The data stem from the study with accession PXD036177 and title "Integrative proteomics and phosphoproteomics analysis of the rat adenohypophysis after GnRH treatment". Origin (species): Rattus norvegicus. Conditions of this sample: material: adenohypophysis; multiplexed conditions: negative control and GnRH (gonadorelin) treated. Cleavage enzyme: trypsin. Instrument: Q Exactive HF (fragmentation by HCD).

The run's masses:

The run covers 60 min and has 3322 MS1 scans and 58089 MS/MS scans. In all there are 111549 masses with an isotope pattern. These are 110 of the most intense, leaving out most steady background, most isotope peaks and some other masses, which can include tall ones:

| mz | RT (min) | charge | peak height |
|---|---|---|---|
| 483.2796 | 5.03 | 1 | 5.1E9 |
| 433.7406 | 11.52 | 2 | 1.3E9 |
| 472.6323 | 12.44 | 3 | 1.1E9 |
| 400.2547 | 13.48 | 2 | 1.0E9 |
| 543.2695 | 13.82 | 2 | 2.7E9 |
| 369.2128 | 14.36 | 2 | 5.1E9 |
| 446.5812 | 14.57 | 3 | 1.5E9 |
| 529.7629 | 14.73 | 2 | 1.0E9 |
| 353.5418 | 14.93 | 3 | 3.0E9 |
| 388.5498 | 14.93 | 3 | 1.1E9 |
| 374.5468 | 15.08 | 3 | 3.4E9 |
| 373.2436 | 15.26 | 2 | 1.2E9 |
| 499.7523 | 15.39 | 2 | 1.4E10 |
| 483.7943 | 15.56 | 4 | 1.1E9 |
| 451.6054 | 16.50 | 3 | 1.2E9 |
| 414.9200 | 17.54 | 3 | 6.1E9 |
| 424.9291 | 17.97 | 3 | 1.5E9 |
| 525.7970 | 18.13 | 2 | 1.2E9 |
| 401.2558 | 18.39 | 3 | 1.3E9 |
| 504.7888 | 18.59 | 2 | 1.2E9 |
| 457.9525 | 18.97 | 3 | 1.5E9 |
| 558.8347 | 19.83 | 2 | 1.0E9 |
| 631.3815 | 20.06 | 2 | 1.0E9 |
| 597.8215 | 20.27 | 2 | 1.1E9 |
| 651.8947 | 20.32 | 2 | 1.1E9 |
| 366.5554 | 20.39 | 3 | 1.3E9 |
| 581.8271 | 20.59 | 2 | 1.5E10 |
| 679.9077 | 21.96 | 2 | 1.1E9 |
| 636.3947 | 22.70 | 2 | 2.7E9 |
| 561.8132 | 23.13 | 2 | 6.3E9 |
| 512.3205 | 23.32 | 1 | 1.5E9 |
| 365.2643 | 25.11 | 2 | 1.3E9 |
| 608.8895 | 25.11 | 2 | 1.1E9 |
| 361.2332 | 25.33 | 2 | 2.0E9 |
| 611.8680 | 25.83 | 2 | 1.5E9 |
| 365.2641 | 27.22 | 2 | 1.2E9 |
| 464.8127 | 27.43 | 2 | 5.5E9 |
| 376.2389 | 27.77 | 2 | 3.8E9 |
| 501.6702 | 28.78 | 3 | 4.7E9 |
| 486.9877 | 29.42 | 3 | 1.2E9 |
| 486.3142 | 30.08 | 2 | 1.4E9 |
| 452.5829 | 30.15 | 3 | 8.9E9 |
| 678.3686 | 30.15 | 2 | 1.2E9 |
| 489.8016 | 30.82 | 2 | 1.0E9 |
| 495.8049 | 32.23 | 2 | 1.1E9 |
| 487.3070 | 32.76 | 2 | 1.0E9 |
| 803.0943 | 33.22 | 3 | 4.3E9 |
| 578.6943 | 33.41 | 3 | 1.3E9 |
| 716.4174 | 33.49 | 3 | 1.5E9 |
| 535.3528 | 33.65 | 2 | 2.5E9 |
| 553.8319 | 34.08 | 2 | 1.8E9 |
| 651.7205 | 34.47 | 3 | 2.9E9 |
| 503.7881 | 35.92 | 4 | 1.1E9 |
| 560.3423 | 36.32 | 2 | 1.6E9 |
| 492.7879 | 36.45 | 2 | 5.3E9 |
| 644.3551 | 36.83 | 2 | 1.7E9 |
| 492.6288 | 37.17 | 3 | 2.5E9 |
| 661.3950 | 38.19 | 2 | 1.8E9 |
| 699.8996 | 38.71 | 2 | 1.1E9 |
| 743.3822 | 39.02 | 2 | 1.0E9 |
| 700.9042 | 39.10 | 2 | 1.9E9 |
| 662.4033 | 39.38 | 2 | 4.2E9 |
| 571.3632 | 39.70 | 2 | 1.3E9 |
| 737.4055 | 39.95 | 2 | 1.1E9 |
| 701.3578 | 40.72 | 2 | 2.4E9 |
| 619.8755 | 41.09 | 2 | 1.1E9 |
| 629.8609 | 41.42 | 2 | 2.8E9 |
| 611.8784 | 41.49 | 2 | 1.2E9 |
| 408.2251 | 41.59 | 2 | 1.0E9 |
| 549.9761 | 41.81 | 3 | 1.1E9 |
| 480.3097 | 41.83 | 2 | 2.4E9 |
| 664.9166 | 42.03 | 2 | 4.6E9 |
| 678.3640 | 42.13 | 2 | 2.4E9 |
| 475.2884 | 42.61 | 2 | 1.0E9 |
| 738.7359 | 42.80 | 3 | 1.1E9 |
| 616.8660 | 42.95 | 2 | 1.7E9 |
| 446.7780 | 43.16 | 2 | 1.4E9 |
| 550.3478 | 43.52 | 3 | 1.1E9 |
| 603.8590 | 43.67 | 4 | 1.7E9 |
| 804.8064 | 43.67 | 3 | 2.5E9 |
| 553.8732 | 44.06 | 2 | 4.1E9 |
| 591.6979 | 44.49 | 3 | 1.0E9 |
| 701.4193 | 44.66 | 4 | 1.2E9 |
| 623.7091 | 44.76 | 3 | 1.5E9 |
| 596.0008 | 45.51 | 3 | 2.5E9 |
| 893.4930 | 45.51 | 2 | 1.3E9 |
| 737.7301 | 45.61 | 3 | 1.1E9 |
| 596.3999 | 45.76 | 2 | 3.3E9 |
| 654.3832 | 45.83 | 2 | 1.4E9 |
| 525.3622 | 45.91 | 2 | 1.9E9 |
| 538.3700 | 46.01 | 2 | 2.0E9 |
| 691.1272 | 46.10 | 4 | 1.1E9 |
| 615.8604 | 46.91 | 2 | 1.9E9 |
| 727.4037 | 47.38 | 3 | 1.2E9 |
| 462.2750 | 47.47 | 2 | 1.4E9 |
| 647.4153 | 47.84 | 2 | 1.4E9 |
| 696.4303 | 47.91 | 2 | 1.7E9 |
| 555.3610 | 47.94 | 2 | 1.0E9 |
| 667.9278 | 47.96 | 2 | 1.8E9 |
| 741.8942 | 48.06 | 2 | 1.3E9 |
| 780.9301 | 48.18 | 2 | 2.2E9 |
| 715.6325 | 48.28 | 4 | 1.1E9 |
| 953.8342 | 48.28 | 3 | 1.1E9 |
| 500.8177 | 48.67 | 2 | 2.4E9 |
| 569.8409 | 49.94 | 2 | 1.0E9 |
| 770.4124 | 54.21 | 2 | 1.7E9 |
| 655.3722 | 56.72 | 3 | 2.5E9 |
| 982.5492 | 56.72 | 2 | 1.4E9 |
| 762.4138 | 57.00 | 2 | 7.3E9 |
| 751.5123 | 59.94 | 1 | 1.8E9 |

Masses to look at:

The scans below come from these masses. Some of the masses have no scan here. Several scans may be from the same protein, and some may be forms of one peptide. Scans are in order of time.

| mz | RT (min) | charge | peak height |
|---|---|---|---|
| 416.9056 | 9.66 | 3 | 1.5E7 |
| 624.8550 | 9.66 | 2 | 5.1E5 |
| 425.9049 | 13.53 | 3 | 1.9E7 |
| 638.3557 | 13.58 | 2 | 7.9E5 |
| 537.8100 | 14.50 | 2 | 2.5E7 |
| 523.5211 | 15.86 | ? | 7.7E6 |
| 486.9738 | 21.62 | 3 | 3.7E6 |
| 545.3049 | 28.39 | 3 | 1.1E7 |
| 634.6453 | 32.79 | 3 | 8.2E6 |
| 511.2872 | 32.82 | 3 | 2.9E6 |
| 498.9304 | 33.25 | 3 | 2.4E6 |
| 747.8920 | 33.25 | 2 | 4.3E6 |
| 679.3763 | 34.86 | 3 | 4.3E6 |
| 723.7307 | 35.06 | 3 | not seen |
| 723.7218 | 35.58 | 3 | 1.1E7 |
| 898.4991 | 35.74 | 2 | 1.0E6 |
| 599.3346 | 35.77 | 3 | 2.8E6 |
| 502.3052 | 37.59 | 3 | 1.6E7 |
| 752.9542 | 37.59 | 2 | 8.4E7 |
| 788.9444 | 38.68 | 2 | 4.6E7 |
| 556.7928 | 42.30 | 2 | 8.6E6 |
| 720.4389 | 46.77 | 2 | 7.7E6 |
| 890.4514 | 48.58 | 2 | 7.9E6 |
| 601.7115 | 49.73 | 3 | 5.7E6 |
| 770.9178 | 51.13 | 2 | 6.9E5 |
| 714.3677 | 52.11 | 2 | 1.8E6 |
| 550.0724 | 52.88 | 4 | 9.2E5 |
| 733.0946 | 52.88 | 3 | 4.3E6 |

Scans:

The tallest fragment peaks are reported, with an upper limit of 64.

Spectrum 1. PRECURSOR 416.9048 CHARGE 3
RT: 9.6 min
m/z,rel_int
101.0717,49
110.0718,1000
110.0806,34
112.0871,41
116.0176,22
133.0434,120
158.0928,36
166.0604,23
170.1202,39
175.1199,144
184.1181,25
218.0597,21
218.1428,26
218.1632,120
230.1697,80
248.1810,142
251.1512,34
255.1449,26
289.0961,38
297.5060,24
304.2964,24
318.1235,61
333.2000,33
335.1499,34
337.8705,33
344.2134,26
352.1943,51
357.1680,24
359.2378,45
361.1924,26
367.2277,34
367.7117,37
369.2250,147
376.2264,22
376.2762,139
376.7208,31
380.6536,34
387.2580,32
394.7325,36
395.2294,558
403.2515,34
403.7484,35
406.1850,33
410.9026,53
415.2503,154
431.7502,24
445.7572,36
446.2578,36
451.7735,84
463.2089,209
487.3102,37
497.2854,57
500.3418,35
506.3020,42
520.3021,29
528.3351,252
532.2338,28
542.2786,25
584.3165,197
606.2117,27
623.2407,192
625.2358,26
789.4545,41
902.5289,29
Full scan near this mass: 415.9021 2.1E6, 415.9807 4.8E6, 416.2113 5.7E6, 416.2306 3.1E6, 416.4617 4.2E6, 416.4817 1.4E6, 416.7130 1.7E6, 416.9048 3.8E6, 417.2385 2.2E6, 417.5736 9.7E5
Plausible peptides:
#1 [TMT6plex]-NALHSQPPR (confidence 99%)
From: Retrotransposon-like 1 (Rtl1, M0R9G4)
Peak labels:
175.12 → y1 +R
369.23 → y3 +PP
497.29 → y4 +Q
584.32 → y5 +S
361.19 → y6^2 +H
344.21 → b1 +[TMT6plex]-N
415.25 → b2 +A
528.34 → b3 +L
333.20 → b4^2 +H
376.72 → b5^2 +S
158.09 → y1-NH3
255.14 → y2-NH3
352.19 → y3-NH3
367.71 → b5-H2O^2
387.26 → a2
500.34 → a3
410.90 → p-H2O^3
251.15 → LH internal
101.07 → immonium Q
110.07 → immonium H
112.09 → immonium R-NH3
230.17 → cleaved tag

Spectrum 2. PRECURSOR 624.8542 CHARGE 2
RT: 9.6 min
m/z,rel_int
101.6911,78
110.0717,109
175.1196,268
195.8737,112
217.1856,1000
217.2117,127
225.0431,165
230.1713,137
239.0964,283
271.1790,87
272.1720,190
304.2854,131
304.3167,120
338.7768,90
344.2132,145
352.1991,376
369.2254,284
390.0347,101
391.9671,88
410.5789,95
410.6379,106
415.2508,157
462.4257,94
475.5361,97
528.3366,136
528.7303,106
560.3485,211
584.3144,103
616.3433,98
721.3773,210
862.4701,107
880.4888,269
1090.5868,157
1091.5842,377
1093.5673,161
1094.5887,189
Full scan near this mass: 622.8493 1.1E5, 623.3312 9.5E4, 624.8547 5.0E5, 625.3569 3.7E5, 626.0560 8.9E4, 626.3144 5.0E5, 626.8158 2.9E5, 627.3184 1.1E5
Same neutral mass as scan 1, at another charge and at about the same time. The peaks in common include that scan's b1, b2, b3, y1, y3 and y5.
Plausible peptides:
#1 [TMT6plex]-NALHSQPPR (confidence 99%)
From: Retrotransposon-like 1 (Rtl1, M0R9G4)
Peak labels:
175.12 → y1 +R
272.17 → y2 +P
369.23 → y3 +P
584.31 → y5 +SQ
721.38 → y6 +H
344.21 → b1 +[TMT6plex]-N
415.25 → b2 +A
528.34 → b3 +L
880.49 → b6 +HSQ
352.20 → y3-NH3
862.47 → b6-H2O
616.34 → p-NH3^2
110.07 → immonium H
230.17 → cleaved tag

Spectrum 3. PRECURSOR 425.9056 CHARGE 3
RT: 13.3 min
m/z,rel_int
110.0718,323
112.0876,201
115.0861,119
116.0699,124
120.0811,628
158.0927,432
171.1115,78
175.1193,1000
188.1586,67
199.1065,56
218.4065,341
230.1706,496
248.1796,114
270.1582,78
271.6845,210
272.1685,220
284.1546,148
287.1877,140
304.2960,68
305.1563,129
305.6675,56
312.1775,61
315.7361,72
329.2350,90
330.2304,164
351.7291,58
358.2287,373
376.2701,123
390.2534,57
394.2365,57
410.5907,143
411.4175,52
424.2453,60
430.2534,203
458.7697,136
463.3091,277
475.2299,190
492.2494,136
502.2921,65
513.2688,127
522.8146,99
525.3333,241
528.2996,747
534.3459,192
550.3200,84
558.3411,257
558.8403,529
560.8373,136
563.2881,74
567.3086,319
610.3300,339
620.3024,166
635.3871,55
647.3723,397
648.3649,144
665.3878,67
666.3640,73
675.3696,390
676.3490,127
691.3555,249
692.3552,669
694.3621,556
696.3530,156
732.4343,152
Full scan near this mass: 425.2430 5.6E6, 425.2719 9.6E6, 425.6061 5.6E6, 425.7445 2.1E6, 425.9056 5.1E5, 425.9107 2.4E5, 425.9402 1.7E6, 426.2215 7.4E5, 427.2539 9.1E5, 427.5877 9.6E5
Plausible peptides:
#1 [TMT6plex]-AEHVPSGPPR (confidence 95%)
From: Proline-rich coiled-coil 2C (Prrc2c, A0ABK0LXS5)
Peak labels:
175.12 → y1 +R
272.17 → y2 +P
513.27 → y5 +SGP
610.33 → y6 +P
305.67 → y6^2
430.25 → b2 +[TMT6plex]-AE
567.31 → b3 +H
284.15 → b3^2
666.36 → b4 +V
158.09 → y1-NH3
648.36 → b4-H2O
110.07 → immonium H
112.09 → immonium R-NH3
230.17 → cleaved tag

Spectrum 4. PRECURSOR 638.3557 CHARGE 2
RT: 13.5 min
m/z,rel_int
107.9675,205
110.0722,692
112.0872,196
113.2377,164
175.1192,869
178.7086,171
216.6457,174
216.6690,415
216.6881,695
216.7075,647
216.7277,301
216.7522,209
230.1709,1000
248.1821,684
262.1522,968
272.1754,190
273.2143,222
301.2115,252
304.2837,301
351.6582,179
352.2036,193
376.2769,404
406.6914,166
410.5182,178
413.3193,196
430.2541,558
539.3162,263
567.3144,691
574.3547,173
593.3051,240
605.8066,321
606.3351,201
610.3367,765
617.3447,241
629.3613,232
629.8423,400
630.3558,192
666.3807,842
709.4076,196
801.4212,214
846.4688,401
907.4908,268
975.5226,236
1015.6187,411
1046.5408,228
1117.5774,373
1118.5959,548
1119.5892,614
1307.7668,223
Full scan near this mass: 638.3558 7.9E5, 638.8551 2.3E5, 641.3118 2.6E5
The same neutral mass as scan 3, at another charge and at about the same time. The peaks in common include scan 3's b2, b3, y1, y2 and y6.
Plausible peptides:
#1 [TMT6plex]-AEHVPSGPPR (confidence 99%)
From: Proline-rich coiled-coil 2C (Prrc2c, A0ABK0LXS5)
Peak labels:
175.12 → y1 +R
272.18 → y2 +P
610.34 → y6
709.41 → y7 +V
846.47 → y8 +H
975.52 → y9 +E
301.21 → b1 +[TMT6plex]-A
430.25 → b2 +E
567.31 → b3 +H
666.38 → b4 +V
907.49 → b7 +PSG
352.20 → y3-NH3
593.31 → y6-NH3
273.21 → a1
539.32 → a3
629.36 → p-H2O^2
629.84 → p-NH3^2
110.07 → immonium H
112.09 → immonium R-NH3
230.17 → cleaved tag

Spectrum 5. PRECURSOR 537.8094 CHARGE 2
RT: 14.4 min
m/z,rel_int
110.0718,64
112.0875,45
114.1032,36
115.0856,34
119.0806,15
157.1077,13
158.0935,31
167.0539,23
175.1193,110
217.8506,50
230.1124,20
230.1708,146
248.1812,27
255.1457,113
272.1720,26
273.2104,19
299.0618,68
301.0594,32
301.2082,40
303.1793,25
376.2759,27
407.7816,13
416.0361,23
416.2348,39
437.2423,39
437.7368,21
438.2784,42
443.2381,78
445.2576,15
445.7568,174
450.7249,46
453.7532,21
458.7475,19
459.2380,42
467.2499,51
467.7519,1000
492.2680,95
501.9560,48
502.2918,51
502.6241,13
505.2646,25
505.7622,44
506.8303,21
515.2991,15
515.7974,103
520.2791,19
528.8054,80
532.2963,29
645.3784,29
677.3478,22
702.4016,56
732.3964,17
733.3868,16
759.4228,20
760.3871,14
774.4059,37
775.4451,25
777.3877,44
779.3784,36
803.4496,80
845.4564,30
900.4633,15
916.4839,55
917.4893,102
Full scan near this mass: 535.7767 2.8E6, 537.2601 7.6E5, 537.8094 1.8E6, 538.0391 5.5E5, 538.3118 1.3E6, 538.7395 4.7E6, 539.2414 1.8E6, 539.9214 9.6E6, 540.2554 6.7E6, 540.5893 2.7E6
Plausible peptides:
#1 [TMT6plex]-ASSGLGTPR (confidence 99%)
From: Zinc finger CCCH-type containing 7B (Zc3h7b, A0ABK0L6W0)
Peak labels:
175.12 → y1 +R
272.17 → y2 +P
774.41 → y8
301.21 → b1 +[TMT6plex]-A
532.30 → b4 +SSG
645.38 → b5 +L
702.40 → b6 +G
803.45 → b7 +T
157.11 → y1-H2O
158.09 → y1-NH3
255.15 → y2-NH3
273.21 → a1
528.81 → p-H2O^2
112.09 → immonium R-NH3
230.17 → cleaved tag

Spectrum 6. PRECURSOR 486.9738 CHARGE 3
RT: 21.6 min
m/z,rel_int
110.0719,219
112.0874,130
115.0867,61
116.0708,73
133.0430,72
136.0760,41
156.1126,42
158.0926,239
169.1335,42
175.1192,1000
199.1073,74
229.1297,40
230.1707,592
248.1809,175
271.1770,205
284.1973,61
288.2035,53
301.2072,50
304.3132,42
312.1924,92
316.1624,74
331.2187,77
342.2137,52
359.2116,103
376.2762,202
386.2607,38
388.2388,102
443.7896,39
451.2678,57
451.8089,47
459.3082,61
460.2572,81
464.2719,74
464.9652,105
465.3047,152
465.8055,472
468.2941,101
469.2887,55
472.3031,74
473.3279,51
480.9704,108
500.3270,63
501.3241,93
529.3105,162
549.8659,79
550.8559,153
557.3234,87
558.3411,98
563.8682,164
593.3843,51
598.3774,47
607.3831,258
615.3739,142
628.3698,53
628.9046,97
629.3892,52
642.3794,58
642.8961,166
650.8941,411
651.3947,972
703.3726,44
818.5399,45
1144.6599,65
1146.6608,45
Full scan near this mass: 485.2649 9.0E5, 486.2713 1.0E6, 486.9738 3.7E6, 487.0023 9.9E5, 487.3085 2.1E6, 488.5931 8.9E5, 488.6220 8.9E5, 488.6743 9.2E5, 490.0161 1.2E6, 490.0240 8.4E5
Plausible peptides:
#1 [TMT6plex]-ETLK[TMT6plex]PVSAR (confidence 99%)
From: Retrotransposon-like 1 (Rtl1, M0R9G4)
Peak labels:
175.12 → y1 +R
529.31 → y5
443.79 → y6^2 +K[TMT6plex]
500.33 → y7^2 +L
550.86 → y8^2 +T
359.21 → b1 +[TMT6plex]-E
460.26 → b2 +T
465.81 → b4^2 +LK[TMT6plex]
563.87 → b6^2 +PV
607.38 → b7^2 +S
642.90 → b8^2 +A
158.09 → y1-NH3
229.13 → y2-NH3
316.16 → y3-NH3
598.38 → b7-H2O^2
331.22 → a1
480.97 → p-H2O^3
112.09 → immonium R-NH3
230.17 → cleaved tag

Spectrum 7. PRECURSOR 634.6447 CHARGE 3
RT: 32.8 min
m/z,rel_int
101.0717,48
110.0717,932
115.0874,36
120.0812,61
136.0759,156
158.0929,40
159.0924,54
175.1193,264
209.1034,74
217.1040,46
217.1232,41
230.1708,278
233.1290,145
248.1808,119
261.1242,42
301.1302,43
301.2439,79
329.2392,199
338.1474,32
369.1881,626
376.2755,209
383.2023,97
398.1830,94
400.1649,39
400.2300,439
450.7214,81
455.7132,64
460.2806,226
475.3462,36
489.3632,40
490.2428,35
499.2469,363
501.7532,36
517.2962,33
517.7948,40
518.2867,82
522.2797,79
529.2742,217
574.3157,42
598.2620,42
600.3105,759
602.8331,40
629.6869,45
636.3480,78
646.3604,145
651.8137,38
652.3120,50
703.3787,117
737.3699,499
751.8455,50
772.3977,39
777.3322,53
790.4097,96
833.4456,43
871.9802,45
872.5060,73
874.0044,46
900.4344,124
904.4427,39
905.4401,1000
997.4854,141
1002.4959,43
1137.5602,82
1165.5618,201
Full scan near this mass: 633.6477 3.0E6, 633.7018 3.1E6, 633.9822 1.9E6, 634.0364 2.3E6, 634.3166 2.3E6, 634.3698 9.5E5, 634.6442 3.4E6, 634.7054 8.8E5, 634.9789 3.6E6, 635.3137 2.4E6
Plausible peptides:
#1 [TMT6plex]-VMWGSDPYHAEPQR (confidence 99%)
From: Proline-rich coiled-coil 2C (Prrc2c, A0ABK0LXS5)
Peak labels:
175.12 → y1 +R
400.23 → y3 +PQ
529.27 → y4 +E
600.31 → y5 +A
737.37 → y6 +H
369.19 → y6^2
900.43 → y7 +Y
450.72 → y7^2
997.49 → y8 +P
499.25 → y8^2
329.24 → b1 +[TMT6plex]-V
460.28 → b2 +M
646.36 → b3 +W
703.38 → b4 +G
790.41 → b5 +S
905.44 → b6 +D
1002.50 → b7 +P
1165.56 → b8 +Y
651.81 → b9^2 +H
751.85 → b11^2 +AE
158.09 → y1-NH3
383.20 → y3-NH3
490.24 → y8-H2O^2
772.40 → b5-H2O
301.24 → a1
1137.56 → a8
209.10 → HA internal
233.13 → PY-CO internal
261.12 → PY internal
301.13 → YH internal
338.15 → HAE internal
398.18 → PYH internal
598.26 → PYHAE internal
101.07 → immonium Q
110.07 → immonium H
136.08 → immonium Y
159.09 → immonium W
230.17 → cleaved tag
652.31 → b9^2+i

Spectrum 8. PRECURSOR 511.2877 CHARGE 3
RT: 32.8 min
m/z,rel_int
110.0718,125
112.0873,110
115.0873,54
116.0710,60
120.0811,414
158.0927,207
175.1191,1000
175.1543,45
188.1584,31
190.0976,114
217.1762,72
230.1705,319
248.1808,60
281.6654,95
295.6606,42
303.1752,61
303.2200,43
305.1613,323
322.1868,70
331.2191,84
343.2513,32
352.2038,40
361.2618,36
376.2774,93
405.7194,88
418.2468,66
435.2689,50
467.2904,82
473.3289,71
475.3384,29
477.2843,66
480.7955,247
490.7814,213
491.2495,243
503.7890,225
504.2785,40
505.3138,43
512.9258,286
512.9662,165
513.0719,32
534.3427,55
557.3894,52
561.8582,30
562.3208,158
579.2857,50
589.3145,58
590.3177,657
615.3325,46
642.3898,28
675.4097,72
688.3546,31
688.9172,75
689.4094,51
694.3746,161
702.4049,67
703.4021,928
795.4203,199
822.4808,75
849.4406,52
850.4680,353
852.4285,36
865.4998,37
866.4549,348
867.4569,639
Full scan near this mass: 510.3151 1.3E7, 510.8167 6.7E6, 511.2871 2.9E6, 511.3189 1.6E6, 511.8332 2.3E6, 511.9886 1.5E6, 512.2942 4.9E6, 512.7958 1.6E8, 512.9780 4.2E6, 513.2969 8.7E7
Plausible peptides:
#1 [TMT6plex]-LERPLDFEQR (confidence 90%)
From: Protocadherin-16 (Dchs1, D4ACX8)
Peak labels:
175.12 → y1 +R
303.18 → y2 +Q
579.29 → y4 +FE
343.25 → b1 +[TMT6plex]-L
477.28 → b6^2
615.33 → b8^2 +FE
158.09 → y1-NH3
112.09 → immonium R-NH3
120.08 → immonium F
230.17 → cleaved tag

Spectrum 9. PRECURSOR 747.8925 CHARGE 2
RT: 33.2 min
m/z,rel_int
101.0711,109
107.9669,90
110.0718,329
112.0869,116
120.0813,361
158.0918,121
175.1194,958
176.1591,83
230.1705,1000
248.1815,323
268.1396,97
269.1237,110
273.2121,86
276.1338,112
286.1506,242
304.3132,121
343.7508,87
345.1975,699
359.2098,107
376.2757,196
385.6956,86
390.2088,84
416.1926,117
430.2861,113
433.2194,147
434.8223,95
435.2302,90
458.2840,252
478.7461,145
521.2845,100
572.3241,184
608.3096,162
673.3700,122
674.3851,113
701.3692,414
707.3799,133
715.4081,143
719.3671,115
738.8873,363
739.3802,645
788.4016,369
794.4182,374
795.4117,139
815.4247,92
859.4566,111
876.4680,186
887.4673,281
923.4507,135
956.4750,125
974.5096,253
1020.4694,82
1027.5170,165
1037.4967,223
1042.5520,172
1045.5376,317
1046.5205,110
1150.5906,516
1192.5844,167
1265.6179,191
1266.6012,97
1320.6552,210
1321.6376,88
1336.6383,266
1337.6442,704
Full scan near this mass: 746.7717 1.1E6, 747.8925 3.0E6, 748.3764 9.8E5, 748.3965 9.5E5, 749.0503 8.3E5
Plausible peptides:
#1 [TMT6plex]-DLNESVSAFQR (confidence 99%)
From: V-type proton ATPase subunit a (Tcirg1, A0A8I5ZND3)
Peak labels:
175.12 → y1 +R
521.28 → y4 +AFQ
608.31 → y5 +S
707.38 → y6 +V
794.42 → y7 +S
923.45 → y8 +E
1037.50 → y9 +N
1150.59 → y10 +L
345.20 → b1 +[TMT6plex]-D
458.28 → b2 +L
572.32 → b3 +N
701.37 → b4 +E
788.40 → b5 +S
887.47 → b6 +V
974.51 → b7 +S
1045.54 → b8 +A
1192.58 → b9 +F
1320.66 → b10 +Q
158.09 → y1-NH3
286.15 → y2-NH3
433.22 → y3-NH3
1020.47 → y9-NH3
956.48 → b7-H2O
1027.52 → b8-H2O
430.29 → a2
673.37 → a4
738.89 → p-H2O^2
739.38 → p-NH3^2
276.13 → FQ internal
101.07 → immonium Q
112.09 → immonium R-NH3
120.08 → immonium F
230.17 → cleaved tag

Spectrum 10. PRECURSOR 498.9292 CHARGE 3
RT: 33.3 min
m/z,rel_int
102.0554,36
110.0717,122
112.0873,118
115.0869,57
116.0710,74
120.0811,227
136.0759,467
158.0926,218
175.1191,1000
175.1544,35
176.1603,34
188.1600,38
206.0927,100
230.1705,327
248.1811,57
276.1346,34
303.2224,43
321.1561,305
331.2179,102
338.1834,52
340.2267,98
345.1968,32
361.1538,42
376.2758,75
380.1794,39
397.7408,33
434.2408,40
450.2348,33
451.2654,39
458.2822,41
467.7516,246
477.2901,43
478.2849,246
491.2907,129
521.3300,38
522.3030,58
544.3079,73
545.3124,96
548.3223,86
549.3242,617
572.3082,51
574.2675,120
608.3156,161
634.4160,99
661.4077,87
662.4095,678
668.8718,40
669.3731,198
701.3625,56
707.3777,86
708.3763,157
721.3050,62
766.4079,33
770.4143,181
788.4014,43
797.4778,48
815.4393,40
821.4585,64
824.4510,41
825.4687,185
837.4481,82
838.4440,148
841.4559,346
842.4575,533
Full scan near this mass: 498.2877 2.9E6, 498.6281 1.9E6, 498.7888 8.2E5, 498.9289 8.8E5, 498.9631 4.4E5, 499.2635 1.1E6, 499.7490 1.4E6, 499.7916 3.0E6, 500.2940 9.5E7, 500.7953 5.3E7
Same neutral mass as scan 9, in a different charge state and at about the same time. The peaks in common include that scan's b1, b2, b4, b5, y1, y5 and y6.
Plausible peptides:
#1 [TMT6plex]-DLNESVSAFQR (confidence 95%)
From: V-type proton ATPase subunit a (Tcirg1, A0A8I5ZND3)
Peak labels:
175.12 → y1 +R
608.32 → y5
707.38 → y6 +V
345.20 → b1 +[TMT6plex]-D
458.28 → b2 +L
701.36 → b4 +NE
788.40 → b5 +S
158.09 → y1-NH3
102.06 → immonium E
112.09 → immonium R-NH3
120.08 → immonium F
230.17 → cleaved tag

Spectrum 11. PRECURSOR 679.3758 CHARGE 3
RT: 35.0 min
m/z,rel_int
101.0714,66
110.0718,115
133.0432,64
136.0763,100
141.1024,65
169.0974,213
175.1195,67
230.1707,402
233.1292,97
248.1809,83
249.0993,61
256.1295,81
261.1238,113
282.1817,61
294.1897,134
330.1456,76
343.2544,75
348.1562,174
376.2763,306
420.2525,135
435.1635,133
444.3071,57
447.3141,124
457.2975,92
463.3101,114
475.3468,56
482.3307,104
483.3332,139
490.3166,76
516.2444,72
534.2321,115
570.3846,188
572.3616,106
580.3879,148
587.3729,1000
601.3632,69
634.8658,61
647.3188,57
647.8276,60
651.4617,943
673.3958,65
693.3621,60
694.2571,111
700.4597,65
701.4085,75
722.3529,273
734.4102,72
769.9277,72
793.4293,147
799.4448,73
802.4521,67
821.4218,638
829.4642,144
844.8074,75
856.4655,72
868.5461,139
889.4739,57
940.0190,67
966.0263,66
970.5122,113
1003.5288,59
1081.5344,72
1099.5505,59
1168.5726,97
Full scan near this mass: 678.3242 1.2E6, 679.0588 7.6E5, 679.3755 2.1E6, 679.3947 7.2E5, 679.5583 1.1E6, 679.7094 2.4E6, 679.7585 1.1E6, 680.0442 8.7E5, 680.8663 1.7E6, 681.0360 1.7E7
Plausible peptides:
#1 [TMT6plex]-SSSSSGVPYSPAIPNK[TMT6plex] (confidence 99%)
From: Exocyst complex component 7 (Exoc7, O54922)
Peak labels:
376.28 → y1 +K[TMT6plex]
490.32 → y2 +N
587.37 → y3 +P
294.19 → y3^2
700.46 → y4 +I
868.55 → y6 +PA
722.35 → b6
821.42 → b7 +V
1081.53 → b9 +PY
1168.57 → b10 +S
647.32 → b5-H2O
793.43 → a7
256.13 → SPA internal
282.18 → PAI internal
330.15 → PYS-H2O internal
348.16 → PYS internal
516.24 → PYSPA internal
136.08 → immonium Y
230.17 → cleaved tag

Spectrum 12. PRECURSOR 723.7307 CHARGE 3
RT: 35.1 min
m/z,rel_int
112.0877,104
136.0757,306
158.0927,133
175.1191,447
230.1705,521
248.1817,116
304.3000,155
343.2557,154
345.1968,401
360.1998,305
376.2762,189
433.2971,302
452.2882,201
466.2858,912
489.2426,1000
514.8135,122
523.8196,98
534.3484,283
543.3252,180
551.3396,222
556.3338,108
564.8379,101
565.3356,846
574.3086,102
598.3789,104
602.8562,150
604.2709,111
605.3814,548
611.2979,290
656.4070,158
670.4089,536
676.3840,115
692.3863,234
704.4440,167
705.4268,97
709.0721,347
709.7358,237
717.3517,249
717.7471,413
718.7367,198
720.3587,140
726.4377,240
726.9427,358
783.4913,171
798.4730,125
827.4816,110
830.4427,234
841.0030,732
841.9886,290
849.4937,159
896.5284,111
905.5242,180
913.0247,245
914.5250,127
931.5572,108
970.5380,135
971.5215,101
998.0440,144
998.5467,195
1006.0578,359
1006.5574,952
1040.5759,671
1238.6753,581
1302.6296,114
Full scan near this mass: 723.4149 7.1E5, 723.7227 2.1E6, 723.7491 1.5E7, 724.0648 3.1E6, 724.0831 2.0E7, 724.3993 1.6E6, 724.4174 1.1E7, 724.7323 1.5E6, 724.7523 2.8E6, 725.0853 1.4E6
Plausible peptides:
#1 [TMT6plex]-LPSAQTSNGTDYVATGK[TMT6plex] with an M+1 precursor (confidence 90%)
#2 [TMT6plex]-LPSAQTSN[Deamidated]GTDYVATGK[TMT6plex] (confidence 5%)
The extra dalton could be deamidation or an isotope peak.
From: Proline-rich coiled-coil 2C (Prrc2c, A0ABK0LXS5)
Peak labels under the best match:
376.28 → y1 +K[TMT6plex]
433.30 → y2 +G
534.35 → y3 +T
605.38 → y4 +A
704.44 → y5 +V
343.26 → b1 +[TMT6plex]-L
598.38 → b4 +PSA
726.44 → b5 +Q
827.48 → b6 +T
914.53 → b7 +S
849.49 → y6-H2O
136.08 → immonium Y
230.17 → cleaved tag

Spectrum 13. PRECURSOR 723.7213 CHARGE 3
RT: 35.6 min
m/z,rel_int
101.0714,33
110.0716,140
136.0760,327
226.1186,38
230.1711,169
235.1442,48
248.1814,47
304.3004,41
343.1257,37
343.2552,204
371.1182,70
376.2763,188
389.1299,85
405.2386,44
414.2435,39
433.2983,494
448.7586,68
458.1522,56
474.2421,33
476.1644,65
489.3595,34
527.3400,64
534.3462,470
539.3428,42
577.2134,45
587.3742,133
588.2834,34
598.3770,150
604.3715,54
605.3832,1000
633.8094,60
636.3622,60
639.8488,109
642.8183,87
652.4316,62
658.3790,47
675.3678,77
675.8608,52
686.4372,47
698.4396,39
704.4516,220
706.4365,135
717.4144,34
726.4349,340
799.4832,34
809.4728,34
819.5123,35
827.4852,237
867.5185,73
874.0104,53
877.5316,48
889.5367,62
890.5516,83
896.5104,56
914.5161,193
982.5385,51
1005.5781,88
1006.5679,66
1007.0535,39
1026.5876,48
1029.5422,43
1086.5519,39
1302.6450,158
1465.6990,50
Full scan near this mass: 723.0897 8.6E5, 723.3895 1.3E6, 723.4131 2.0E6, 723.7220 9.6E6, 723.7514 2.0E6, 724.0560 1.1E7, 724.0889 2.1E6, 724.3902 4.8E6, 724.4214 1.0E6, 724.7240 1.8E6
Plausible peptides:
#1 [TMT6plex]-LPSAQTSN[Deamidated]GTDYVATGK[TMT6plex] (confidence 99%)
From: Proline-rich coiled-coil 2C (Prrc2c, A0ABK0LXS5)
Peak labels:
376.28 → y1 +K[TMT6plex]
433.30 → y2 +G
534.35 → y3 +T
605.38 → y4 +A
704.45 → y5 +V
867.52 → y6 +Y
982.54 → y7 +D
343.26 → b1 +[TMT6plex]-L
527.34 → b3 +PS
598.38 → b4 +A
726.43 → b5 +Q
827.49 → b6 +T
914.52 → b7 +S
1029.54 → b8 +N[Deamidated]
1302.65 → b11 +GTD
1465.70 → b12 +Y
587.37 → y4-H2O
686.44 → y5-H2O
809.47 → b6-H2O
896.51 → b7-H2O
698.44 → a5
799.48 → a6
389.13 → N[Deamidated]GTD internal
101.07 → immonium Q
136.08 → immonium Y
230.17 → cleaved tag

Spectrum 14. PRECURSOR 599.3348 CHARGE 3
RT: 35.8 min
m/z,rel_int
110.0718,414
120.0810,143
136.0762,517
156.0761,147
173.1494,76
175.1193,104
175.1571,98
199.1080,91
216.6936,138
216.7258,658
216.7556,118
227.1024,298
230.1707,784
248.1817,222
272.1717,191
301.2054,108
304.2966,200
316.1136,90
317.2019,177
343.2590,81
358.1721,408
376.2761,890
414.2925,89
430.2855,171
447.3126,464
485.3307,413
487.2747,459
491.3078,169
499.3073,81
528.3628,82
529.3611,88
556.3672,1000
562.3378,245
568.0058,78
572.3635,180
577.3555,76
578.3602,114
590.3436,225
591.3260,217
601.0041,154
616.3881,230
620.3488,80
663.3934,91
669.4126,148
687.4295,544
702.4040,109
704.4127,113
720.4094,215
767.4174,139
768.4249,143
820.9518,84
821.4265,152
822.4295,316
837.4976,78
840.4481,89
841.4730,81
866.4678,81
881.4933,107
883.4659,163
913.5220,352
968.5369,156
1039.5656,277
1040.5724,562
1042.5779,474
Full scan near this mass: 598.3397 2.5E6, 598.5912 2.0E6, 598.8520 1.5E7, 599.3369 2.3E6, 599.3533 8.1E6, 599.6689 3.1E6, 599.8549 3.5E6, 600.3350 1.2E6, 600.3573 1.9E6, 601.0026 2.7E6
Plausible peptides:
#1 [TMT6plex]-ISVSAPEYGTDAK[TMT6plex] (confidence 99%)
From: Proline-rich coiled-coil 2C (Prrc2c, A0ABK0LXS5)
Peak labels:
376.28 → y1 +K[TMT6plex]
447.31 → y2 +A
562.34 → y3 +D
663.39 → y4 +T
720.41 → y5 +G
883.47 → y6 +Y
343.26 → b1 +[TMT6plex]-I
430.29 → b2 +S
529.36 → b3 +V
616.39 → b4 +S
687.43 → b5 +A
913.52 → b7 +PE
702.40 → y5-H2O
669.41 → b5-H2O
136.08 → immonium Y
230.17 → cleaved tag

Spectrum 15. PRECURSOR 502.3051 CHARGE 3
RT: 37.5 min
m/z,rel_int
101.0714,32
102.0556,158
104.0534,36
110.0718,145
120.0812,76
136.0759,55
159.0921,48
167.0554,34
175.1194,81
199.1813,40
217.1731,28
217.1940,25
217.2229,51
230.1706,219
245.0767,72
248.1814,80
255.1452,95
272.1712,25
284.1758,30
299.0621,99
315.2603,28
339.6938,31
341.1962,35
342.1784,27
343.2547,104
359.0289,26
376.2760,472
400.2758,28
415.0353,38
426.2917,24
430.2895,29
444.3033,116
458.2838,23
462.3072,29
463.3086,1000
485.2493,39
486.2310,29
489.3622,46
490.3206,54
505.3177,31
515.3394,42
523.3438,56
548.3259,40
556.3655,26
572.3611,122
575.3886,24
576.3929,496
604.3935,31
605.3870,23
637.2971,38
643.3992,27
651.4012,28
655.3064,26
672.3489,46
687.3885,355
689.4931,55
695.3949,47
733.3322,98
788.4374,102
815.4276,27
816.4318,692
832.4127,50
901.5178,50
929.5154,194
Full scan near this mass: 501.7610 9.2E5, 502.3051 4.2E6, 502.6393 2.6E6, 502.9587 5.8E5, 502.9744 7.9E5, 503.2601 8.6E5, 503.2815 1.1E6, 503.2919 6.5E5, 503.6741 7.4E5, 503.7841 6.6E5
Plausible peptides:
#1 [TMT6plex]-LTQDEIISK[TMT6plex] (confidence 99%)
From: Kinesin light chain 1 (Klc1, P37285)
Peak labels:
376.28 → y1 +K[TMT6plex]
463.31 → y2 +S
576.39 → y3 +I
343.25 → b1 +[TMT6plex]-L
444.30 → b2 +T
572.36 → b3 +Q
687.39 → b4 +D
816.43 → b5 +E
929.52 → b6 +I
426.29 → b2-H2O
315.26 → a1
788.44 → a5
901.52 → a6
245.08 → DE internal
101.07 → immonium Q
102.06 → immonium E
230.17 → cleaved tag

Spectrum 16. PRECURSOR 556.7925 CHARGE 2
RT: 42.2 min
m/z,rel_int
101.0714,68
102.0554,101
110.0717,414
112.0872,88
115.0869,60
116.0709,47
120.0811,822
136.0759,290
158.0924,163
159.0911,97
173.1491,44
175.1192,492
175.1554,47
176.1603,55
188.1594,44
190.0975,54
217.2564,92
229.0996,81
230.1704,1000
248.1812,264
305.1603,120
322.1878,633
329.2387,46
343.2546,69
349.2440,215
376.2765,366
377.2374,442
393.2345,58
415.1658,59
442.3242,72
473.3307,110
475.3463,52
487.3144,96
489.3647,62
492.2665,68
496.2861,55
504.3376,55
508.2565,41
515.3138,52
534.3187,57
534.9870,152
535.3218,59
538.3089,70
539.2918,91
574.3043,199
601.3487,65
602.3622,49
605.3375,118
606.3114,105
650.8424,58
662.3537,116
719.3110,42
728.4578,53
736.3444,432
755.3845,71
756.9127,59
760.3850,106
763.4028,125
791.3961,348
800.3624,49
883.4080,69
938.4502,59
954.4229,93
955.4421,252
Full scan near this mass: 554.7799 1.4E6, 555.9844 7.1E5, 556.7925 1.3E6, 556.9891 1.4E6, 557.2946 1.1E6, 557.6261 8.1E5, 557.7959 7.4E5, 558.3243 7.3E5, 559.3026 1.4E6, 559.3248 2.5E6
Plausible peptides:
#1 [TMT6plex]-FPMGEFR (confidence 98%)
From: Zinc finger CCCH-type containing 7B (Zc3h7b, A0ABK0L6W0)
Peak labels:
175.12 → y1 +R
322.19 → y2 +F
508.26 → y4 +GE
736.34 → y6 +PM
377.24 → b1 +[TMT6plex]-F
605.34 → b3 +PM
662.35 → b4 +G
791.40 → b5 +E
158.09 → y1-NH3
305.16 → y2-NH3
349.24 → a1
763.40 → a5
229.10 → PM internal
415.17 → PMGE internal
102.06 → immonium E
112.09 → immonium R-NH3
120.08 → immonium F
230.17 → cleaved tag

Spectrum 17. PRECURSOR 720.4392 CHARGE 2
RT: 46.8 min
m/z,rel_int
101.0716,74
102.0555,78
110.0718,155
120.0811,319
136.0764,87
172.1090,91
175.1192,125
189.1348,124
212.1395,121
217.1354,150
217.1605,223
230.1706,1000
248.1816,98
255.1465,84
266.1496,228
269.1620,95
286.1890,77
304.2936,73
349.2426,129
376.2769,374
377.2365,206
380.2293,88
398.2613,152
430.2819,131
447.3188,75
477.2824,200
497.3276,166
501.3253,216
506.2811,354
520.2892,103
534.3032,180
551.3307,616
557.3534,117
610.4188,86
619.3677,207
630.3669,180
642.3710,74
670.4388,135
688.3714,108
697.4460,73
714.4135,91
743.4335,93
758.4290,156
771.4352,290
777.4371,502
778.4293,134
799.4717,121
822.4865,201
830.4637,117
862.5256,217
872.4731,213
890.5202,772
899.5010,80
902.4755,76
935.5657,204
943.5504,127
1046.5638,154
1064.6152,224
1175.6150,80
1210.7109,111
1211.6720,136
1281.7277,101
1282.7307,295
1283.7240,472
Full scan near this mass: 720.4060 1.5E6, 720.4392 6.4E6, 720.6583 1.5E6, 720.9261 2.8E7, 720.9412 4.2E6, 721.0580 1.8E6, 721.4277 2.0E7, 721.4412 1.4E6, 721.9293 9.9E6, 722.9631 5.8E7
Plausible peptides:
#1 [TMT6plex]-PAVLSGYFK[TMT6plex] (confidence 70%)
From: Proline-rich coiled-coil 2C (Prrc2c, A0ABK0LXS5), if the peptide is right
Peak labels:
376.28 → y1 +K[TMT6plex]
743.43 → y4 +GYF
830.46 → y5 +S
943.55 → y6 +L
398.26 → b2 +[TMT6plex]-PA
497.33 → b3 +V
610.42 → b4 +L
697.45 → b5 +S
1064.62 → b8 +GYF
120.08 → immonium F
136.08 → immonium Y
230.17 → cleaved tag

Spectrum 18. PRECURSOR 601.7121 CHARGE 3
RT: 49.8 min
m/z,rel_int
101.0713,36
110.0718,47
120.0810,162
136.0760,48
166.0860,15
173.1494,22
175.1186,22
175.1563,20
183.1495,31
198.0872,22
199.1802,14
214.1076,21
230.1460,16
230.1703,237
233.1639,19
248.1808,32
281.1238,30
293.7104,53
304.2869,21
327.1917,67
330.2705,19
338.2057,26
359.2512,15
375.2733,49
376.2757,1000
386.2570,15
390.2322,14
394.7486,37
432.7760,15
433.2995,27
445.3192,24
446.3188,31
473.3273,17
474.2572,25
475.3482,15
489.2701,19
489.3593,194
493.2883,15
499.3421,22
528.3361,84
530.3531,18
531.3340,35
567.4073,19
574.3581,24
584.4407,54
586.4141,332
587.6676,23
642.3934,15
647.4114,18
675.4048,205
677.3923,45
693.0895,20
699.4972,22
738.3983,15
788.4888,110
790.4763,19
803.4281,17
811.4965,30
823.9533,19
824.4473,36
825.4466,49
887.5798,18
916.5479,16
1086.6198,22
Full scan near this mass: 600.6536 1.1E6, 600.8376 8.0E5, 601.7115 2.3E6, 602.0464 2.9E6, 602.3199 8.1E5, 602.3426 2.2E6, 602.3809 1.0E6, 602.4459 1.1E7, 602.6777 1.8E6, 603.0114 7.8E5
Plausible peptides:
#1 [TMT6plex]-GLQFIQSTLPLK[TMT6plex] (confidence 99%)
From: Zinc finger CCCH-type containing 7B (Zc3h7b, A0ABK0L6W0)
Peak labels:
376.28 → y1 +K[TMT6plex]
489.36 → y2 +L
586.41 → y3 +P
293.71 → y3^2
699.50 → y4 +L
887.58 → y6 +ST
528.34 → b3 +[TMT6plex]-GLQ
675.40 → b4 +F
788.49 → b5 +I
916.55 → b6 +Q
359.25 → y1-NH3
1086.62 → b8-H2O
647.41 → a4
101.07 → immonium Q
120.08 → immonium F
230.17 → cleaved tag

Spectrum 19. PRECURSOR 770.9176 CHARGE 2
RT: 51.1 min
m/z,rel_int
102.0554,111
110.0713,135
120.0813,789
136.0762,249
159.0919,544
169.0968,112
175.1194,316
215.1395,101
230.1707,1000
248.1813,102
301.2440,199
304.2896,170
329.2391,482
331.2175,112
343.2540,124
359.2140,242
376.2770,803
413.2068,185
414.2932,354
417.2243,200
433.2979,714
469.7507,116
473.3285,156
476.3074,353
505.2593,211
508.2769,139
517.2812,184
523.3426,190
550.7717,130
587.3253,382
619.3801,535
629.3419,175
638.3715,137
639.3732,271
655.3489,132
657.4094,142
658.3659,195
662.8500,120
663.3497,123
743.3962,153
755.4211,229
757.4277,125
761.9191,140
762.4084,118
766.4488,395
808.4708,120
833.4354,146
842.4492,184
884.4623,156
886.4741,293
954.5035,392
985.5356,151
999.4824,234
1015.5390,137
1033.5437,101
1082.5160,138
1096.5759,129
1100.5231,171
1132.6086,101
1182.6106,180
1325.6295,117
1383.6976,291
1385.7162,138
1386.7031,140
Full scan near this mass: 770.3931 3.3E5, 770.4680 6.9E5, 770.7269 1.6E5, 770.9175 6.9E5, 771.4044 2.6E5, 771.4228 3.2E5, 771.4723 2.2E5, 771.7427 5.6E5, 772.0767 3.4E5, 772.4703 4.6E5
Plausible peptides:
#1 [TMT6plex]-ELDAVEVFFSR (confidence 99%)
From: Alpha/beta hydrolase domain-containing protein 17C (Abhd17c, B5DFK7)
Peak labels:
175.12 → y1 +R
655.35 → y5
954.50 → y8 +AVE
1182.61 → y10 +LD
359.21 → b1 +[TMT6plex]-E
587.33 → b3 +LD
658.37 → b4 +A
757.43 → b5 +V
886.47 → b6 +E
985.54 → b7 +V
1132.61 → b8 +F
331.22 → a1
761.92 → p-H2O^2
762.41 → p-NH3^2
102.06 → immonium E
120.08 → immonium F
230.17 → cleaved tag

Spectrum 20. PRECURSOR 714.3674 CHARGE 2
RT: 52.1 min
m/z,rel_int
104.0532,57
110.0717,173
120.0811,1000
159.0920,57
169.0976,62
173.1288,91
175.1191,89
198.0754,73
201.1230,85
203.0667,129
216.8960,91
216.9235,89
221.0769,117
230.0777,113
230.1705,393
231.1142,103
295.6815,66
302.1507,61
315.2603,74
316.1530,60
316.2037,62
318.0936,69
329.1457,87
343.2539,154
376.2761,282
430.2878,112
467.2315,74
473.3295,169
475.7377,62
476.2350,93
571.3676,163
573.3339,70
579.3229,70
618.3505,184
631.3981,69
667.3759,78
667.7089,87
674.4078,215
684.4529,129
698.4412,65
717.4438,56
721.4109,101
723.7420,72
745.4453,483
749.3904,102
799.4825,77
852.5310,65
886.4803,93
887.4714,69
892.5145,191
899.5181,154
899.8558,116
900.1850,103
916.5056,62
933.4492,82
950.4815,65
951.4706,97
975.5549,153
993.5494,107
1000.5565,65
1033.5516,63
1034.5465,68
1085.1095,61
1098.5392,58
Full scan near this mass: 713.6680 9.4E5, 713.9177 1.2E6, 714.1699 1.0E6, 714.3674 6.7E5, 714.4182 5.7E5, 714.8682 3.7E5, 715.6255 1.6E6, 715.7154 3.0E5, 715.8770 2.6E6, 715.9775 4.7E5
Plausible peptides:
#1 [TMT6plex]-LSPFAFTVDSD (confidence 99%)
From: V-type proton ATPase subunit a (Tcirg1, A0A8I5ZND3)
Peak labels:
221.08 → y2 +SD
343.25 → b1 +[TMT6plex]-L
430.29 → b2 +S
674.41 → b4 +PF
745.45 → b5 +A
892.51 → b6 +F
203.07 → y2-H2O
318.09 → y3-H2O
975.55 → b7-H2O
315.26 → a1
316.15 → TVD internal
467.23 → FAFT internal
120.08 → immonium F
230.17 → cleaved tag

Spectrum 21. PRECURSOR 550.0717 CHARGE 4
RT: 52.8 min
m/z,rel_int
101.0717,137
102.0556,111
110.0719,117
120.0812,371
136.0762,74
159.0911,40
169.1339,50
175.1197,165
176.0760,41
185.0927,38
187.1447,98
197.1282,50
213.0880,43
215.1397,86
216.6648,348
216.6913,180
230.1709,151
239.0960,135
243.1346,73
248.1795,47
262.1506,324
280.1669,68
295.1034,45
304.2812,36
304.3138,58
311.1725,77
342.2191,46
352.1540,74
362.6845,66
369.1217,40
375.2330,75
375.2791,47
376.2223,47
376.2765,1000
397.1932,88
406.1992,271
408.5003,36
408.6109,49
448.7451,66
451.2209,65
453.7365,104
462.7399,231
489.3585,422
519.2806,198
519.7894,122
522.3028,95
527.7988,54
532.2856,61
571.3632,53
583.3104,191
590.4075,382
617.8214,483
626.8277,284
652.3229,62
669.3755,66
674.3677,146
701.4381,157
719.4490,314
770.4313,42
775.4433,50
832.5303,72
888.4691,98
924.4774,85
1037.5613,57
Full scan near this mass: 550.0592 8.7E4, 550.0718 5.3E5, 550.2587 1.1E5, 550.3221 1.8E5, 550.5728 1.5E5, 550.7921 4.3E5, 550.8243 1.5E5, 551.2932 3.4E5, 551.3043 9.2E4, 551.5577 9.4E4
Plausible peptides:
#1 [TMT6plex]-NEHNSILQSLLETLK[TMT6plex] (confidence 99%)
From: Kinesin light chain 1 (Klc1, P37285)
Peak labels:
376.28 → y1 +K[TMT6plex]
489.36 → y2 +L
590.41 → y3 +T
719.45 → y4 +E
832.53 → y5 +L
362.68 → b4^2
406.20 → b5^2 +S
924.48 → b6 +I
462.74 → b6^2
1037.56 → b7 +L
519.28 → b7^2
583.31 → b8^2 +Q
626.83 → b9^2 +S
701.44 → y4-H2O
397.19 → b5-H2O^2
453.74 → b6-H2O^2
617.82 → b9-H2O^2
674.37 → b10-H2O^2
187.14 → TL-CO internal
197.13 → TL-H2O internal
215.14 → TL internal
243.13 → LE internal
101.07 → immonium Q
102.06 → immonium E
110.07 → immonium H
230.17 → cleaved tag

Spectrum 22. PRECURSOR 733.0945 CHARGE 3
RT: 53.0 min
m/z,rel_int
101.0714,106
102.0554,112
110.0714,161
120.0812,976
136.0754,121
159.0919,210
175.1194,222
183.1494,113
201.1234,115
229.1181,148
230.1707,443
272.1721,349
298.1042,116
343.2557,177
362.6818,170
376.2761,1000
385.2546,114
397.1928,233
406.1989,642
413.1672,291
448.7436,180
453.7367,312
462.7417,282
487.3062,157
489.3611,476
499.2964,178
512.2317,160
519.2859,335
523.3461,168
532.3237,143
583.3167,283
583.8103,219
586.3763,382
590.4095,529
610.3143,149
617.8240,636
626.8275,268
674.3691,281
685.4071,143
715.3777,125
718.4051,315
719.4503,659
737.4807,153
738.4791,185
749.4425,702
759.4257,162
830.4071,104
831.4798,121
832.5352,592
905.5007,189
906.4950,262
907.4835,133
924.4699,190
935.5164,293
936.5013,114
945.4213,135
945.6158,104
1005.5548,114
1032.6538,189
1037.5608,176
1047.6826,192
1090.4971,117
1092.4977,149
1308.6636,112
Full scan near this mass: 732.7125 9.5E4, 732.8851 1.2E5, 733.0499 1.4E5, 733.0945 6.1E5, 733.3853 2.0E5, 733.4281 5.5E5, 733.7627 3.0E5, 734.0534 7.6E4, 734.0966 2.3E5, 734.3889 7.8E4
Same neutral mass as scan 21, at another charge and at about the same time. Recurring here: scan 21's b7^2, b8^2, b9^2, y1, y2, y3, y4 and y5.
Plausible peptides:
#1 [TMT6plex]-NEHNSILQSLLETLK[TMT6plex] (confidence 99%)
From: Kinesin light chain 1 (Klc1, P37285)
Peak labels:
376.28 → y1 +K[TMT6plex]
489.36 → y2 +L
590.41 → y3 +T
719.45 → y4 +E
832.54 → y5 +L
945.62 → y6 +L
1032.65 → y7 +S
610.31 → b3 +[TMT6plex]-NEH
362.68 → b4^2 +N
406.20 → b5^2 +S
924.47 → b6 +I
462.74 → b6^2
1037.56 → b7 +L
519.29 → b7^2
583.32 → b8^2 +Q
626.83 → b9^2 +S
397.19 → b5-H2O^2
453.74 → b6-H2O^2
617.82 → b9-H2O^2
674.37 → b10-H2O^2
201.12 → SI internal
101.07 → immonium Q
102.06 → immonium E
110.07 → immonium H
230.17 → cleaved tag

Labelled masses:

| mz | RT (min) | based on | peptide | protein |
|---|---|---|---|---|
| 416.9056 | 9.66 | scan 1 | [TMT6plex]-NALHSQPPR | Rtl1 |
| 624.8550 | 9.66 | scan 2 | [TMT6plex]-NALHSQPPR | Rtl1 |
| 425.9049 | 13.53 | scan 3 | [TMT6plex]-AEHVPSGPPR | Prrc2c |
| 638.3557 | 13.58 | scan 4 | [TMT6plex]-AEHVPSGPPR | Prrc2c |
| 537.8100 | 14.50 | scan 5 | [TMT6plex]-ASSGLGTPR | Zc3h7b |
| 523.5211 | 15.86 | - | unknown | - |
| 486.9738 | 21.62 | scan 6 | [TMT6plex]-ETLK[TMT6plex]PVSAR | Rtl1 |
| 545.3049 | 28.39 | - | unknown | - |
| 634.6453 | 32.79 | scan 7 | [TMT6plex]-VMWGSDPYHAEPQR | Prrc2c |
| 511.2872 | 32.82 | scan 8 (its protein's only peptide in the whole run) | [TMT6plex]-LERPLDFEQR | Dchs1 (rests on one peptide) |
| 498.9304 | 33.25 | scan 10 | [TMT6plex]-DLNESVSAFQR | Tcirg1 |
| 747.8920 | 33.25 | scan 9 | [TMT6plex]-DLNESVSAFQR | Tcirg1 |
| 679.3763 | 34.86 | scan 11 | [TMT6plex]-SSSSSGVPYSPAIPNK[TMT6plex] | Exoc7 |
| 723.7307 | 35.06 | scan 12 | [TMT6plex]-LPSAQTSNGTDYVATGK[TMT6plex] with an M+1 precursor | Prrc2c |
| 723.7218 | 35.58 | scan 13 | [TMT6plex]-LPSAQTSN[Deamidated]GTDYVATGK[TMT6plex] | Prrc2c |
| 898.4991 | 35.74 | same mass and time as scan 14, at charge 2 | [TMT6plex]-ISVSAPEYGTDAK[TMT6plex] | Prrc2c |
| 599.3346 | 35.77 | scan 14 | [TMT6plex]-ISVSAPEYGTDAK[TMT6plex] | Prrc2c |
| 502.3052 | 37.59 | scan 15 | [TMT6plex]-LTQDEIISK[TMT6plex] | Klc1 |
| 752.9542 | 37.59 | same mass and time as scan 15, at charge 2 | [TMT6plex]-LTQDEIISK[TMT6plex] | Klc1 |
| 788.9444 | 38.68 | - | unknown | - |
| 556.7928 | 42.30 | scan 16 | [TMT6plex]-FPMGEFR | Zc3h7b |
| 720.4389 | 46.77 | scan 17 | [TMT6plex]-PAVLSGYFK[TMT6plex] (uncertain) | Prrc2c, if the peptide is right |
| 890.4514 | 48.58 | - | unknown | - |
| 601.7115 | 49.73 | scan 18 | [TMT6plex]-GLQFIQSTLPLK[TMT6plex] | Zc3h7b |
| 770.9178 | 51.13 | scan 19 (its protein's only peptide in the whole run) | [TMT6plex]-ELDAVEVFFSR | Abhd17c (rests on one peptide) |
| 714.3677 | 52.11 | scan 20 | [TMT6plex]-LSPFAFTVDSD | Tcirg1 |
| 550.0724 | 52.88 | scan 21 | [TMT6plex]-NEHNSILQSLLETLK[TMT6plex] | Klc1 |
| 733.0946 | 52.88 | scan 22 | [TMT6plex]-NEHNSILQSLLETLK[TMT6plex] | Klc1 |

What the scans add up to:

- Scans 1, 2 and 6: 2 peptides of Retrotransposon-like 1 (Rtl1, M0R9G4). These scans cover residues 888-896 and 1461-1469 of its 1635 residues.
- Scans 3, 4, 7, 12, 13 and 14: 4 peptides of Proline-rich coiled-coil 2C (Prrc2c, A0ABK0LXS5). These scans cover residues 797-810, 1215-1224, 1924-1940 and 2136-2148 of its 2864 residues. Scan 17 may belong here too.
- Scans 5, 16 and 18: 3 peptides of Zinc finger CCCH-type containing 7B (Zc3h7b, A0ABK0L6W0). These scans cover residues 23-34, 685-693 and 895-901 of its 992 residues.
- Scans 9, 10 and 20: 2 peptides of V-type proton ATPase subunit a (Tcirg1, A0A8I5ZND3). These scans cover residues 42-52 and 827-837 of its 837 residues.
- Scans 15, 21 and 22: 2 peptides of Kinesin light chain 1 (Klc1, P37285). These scans cover residues 19-27 and 40-54 of its 560 residues.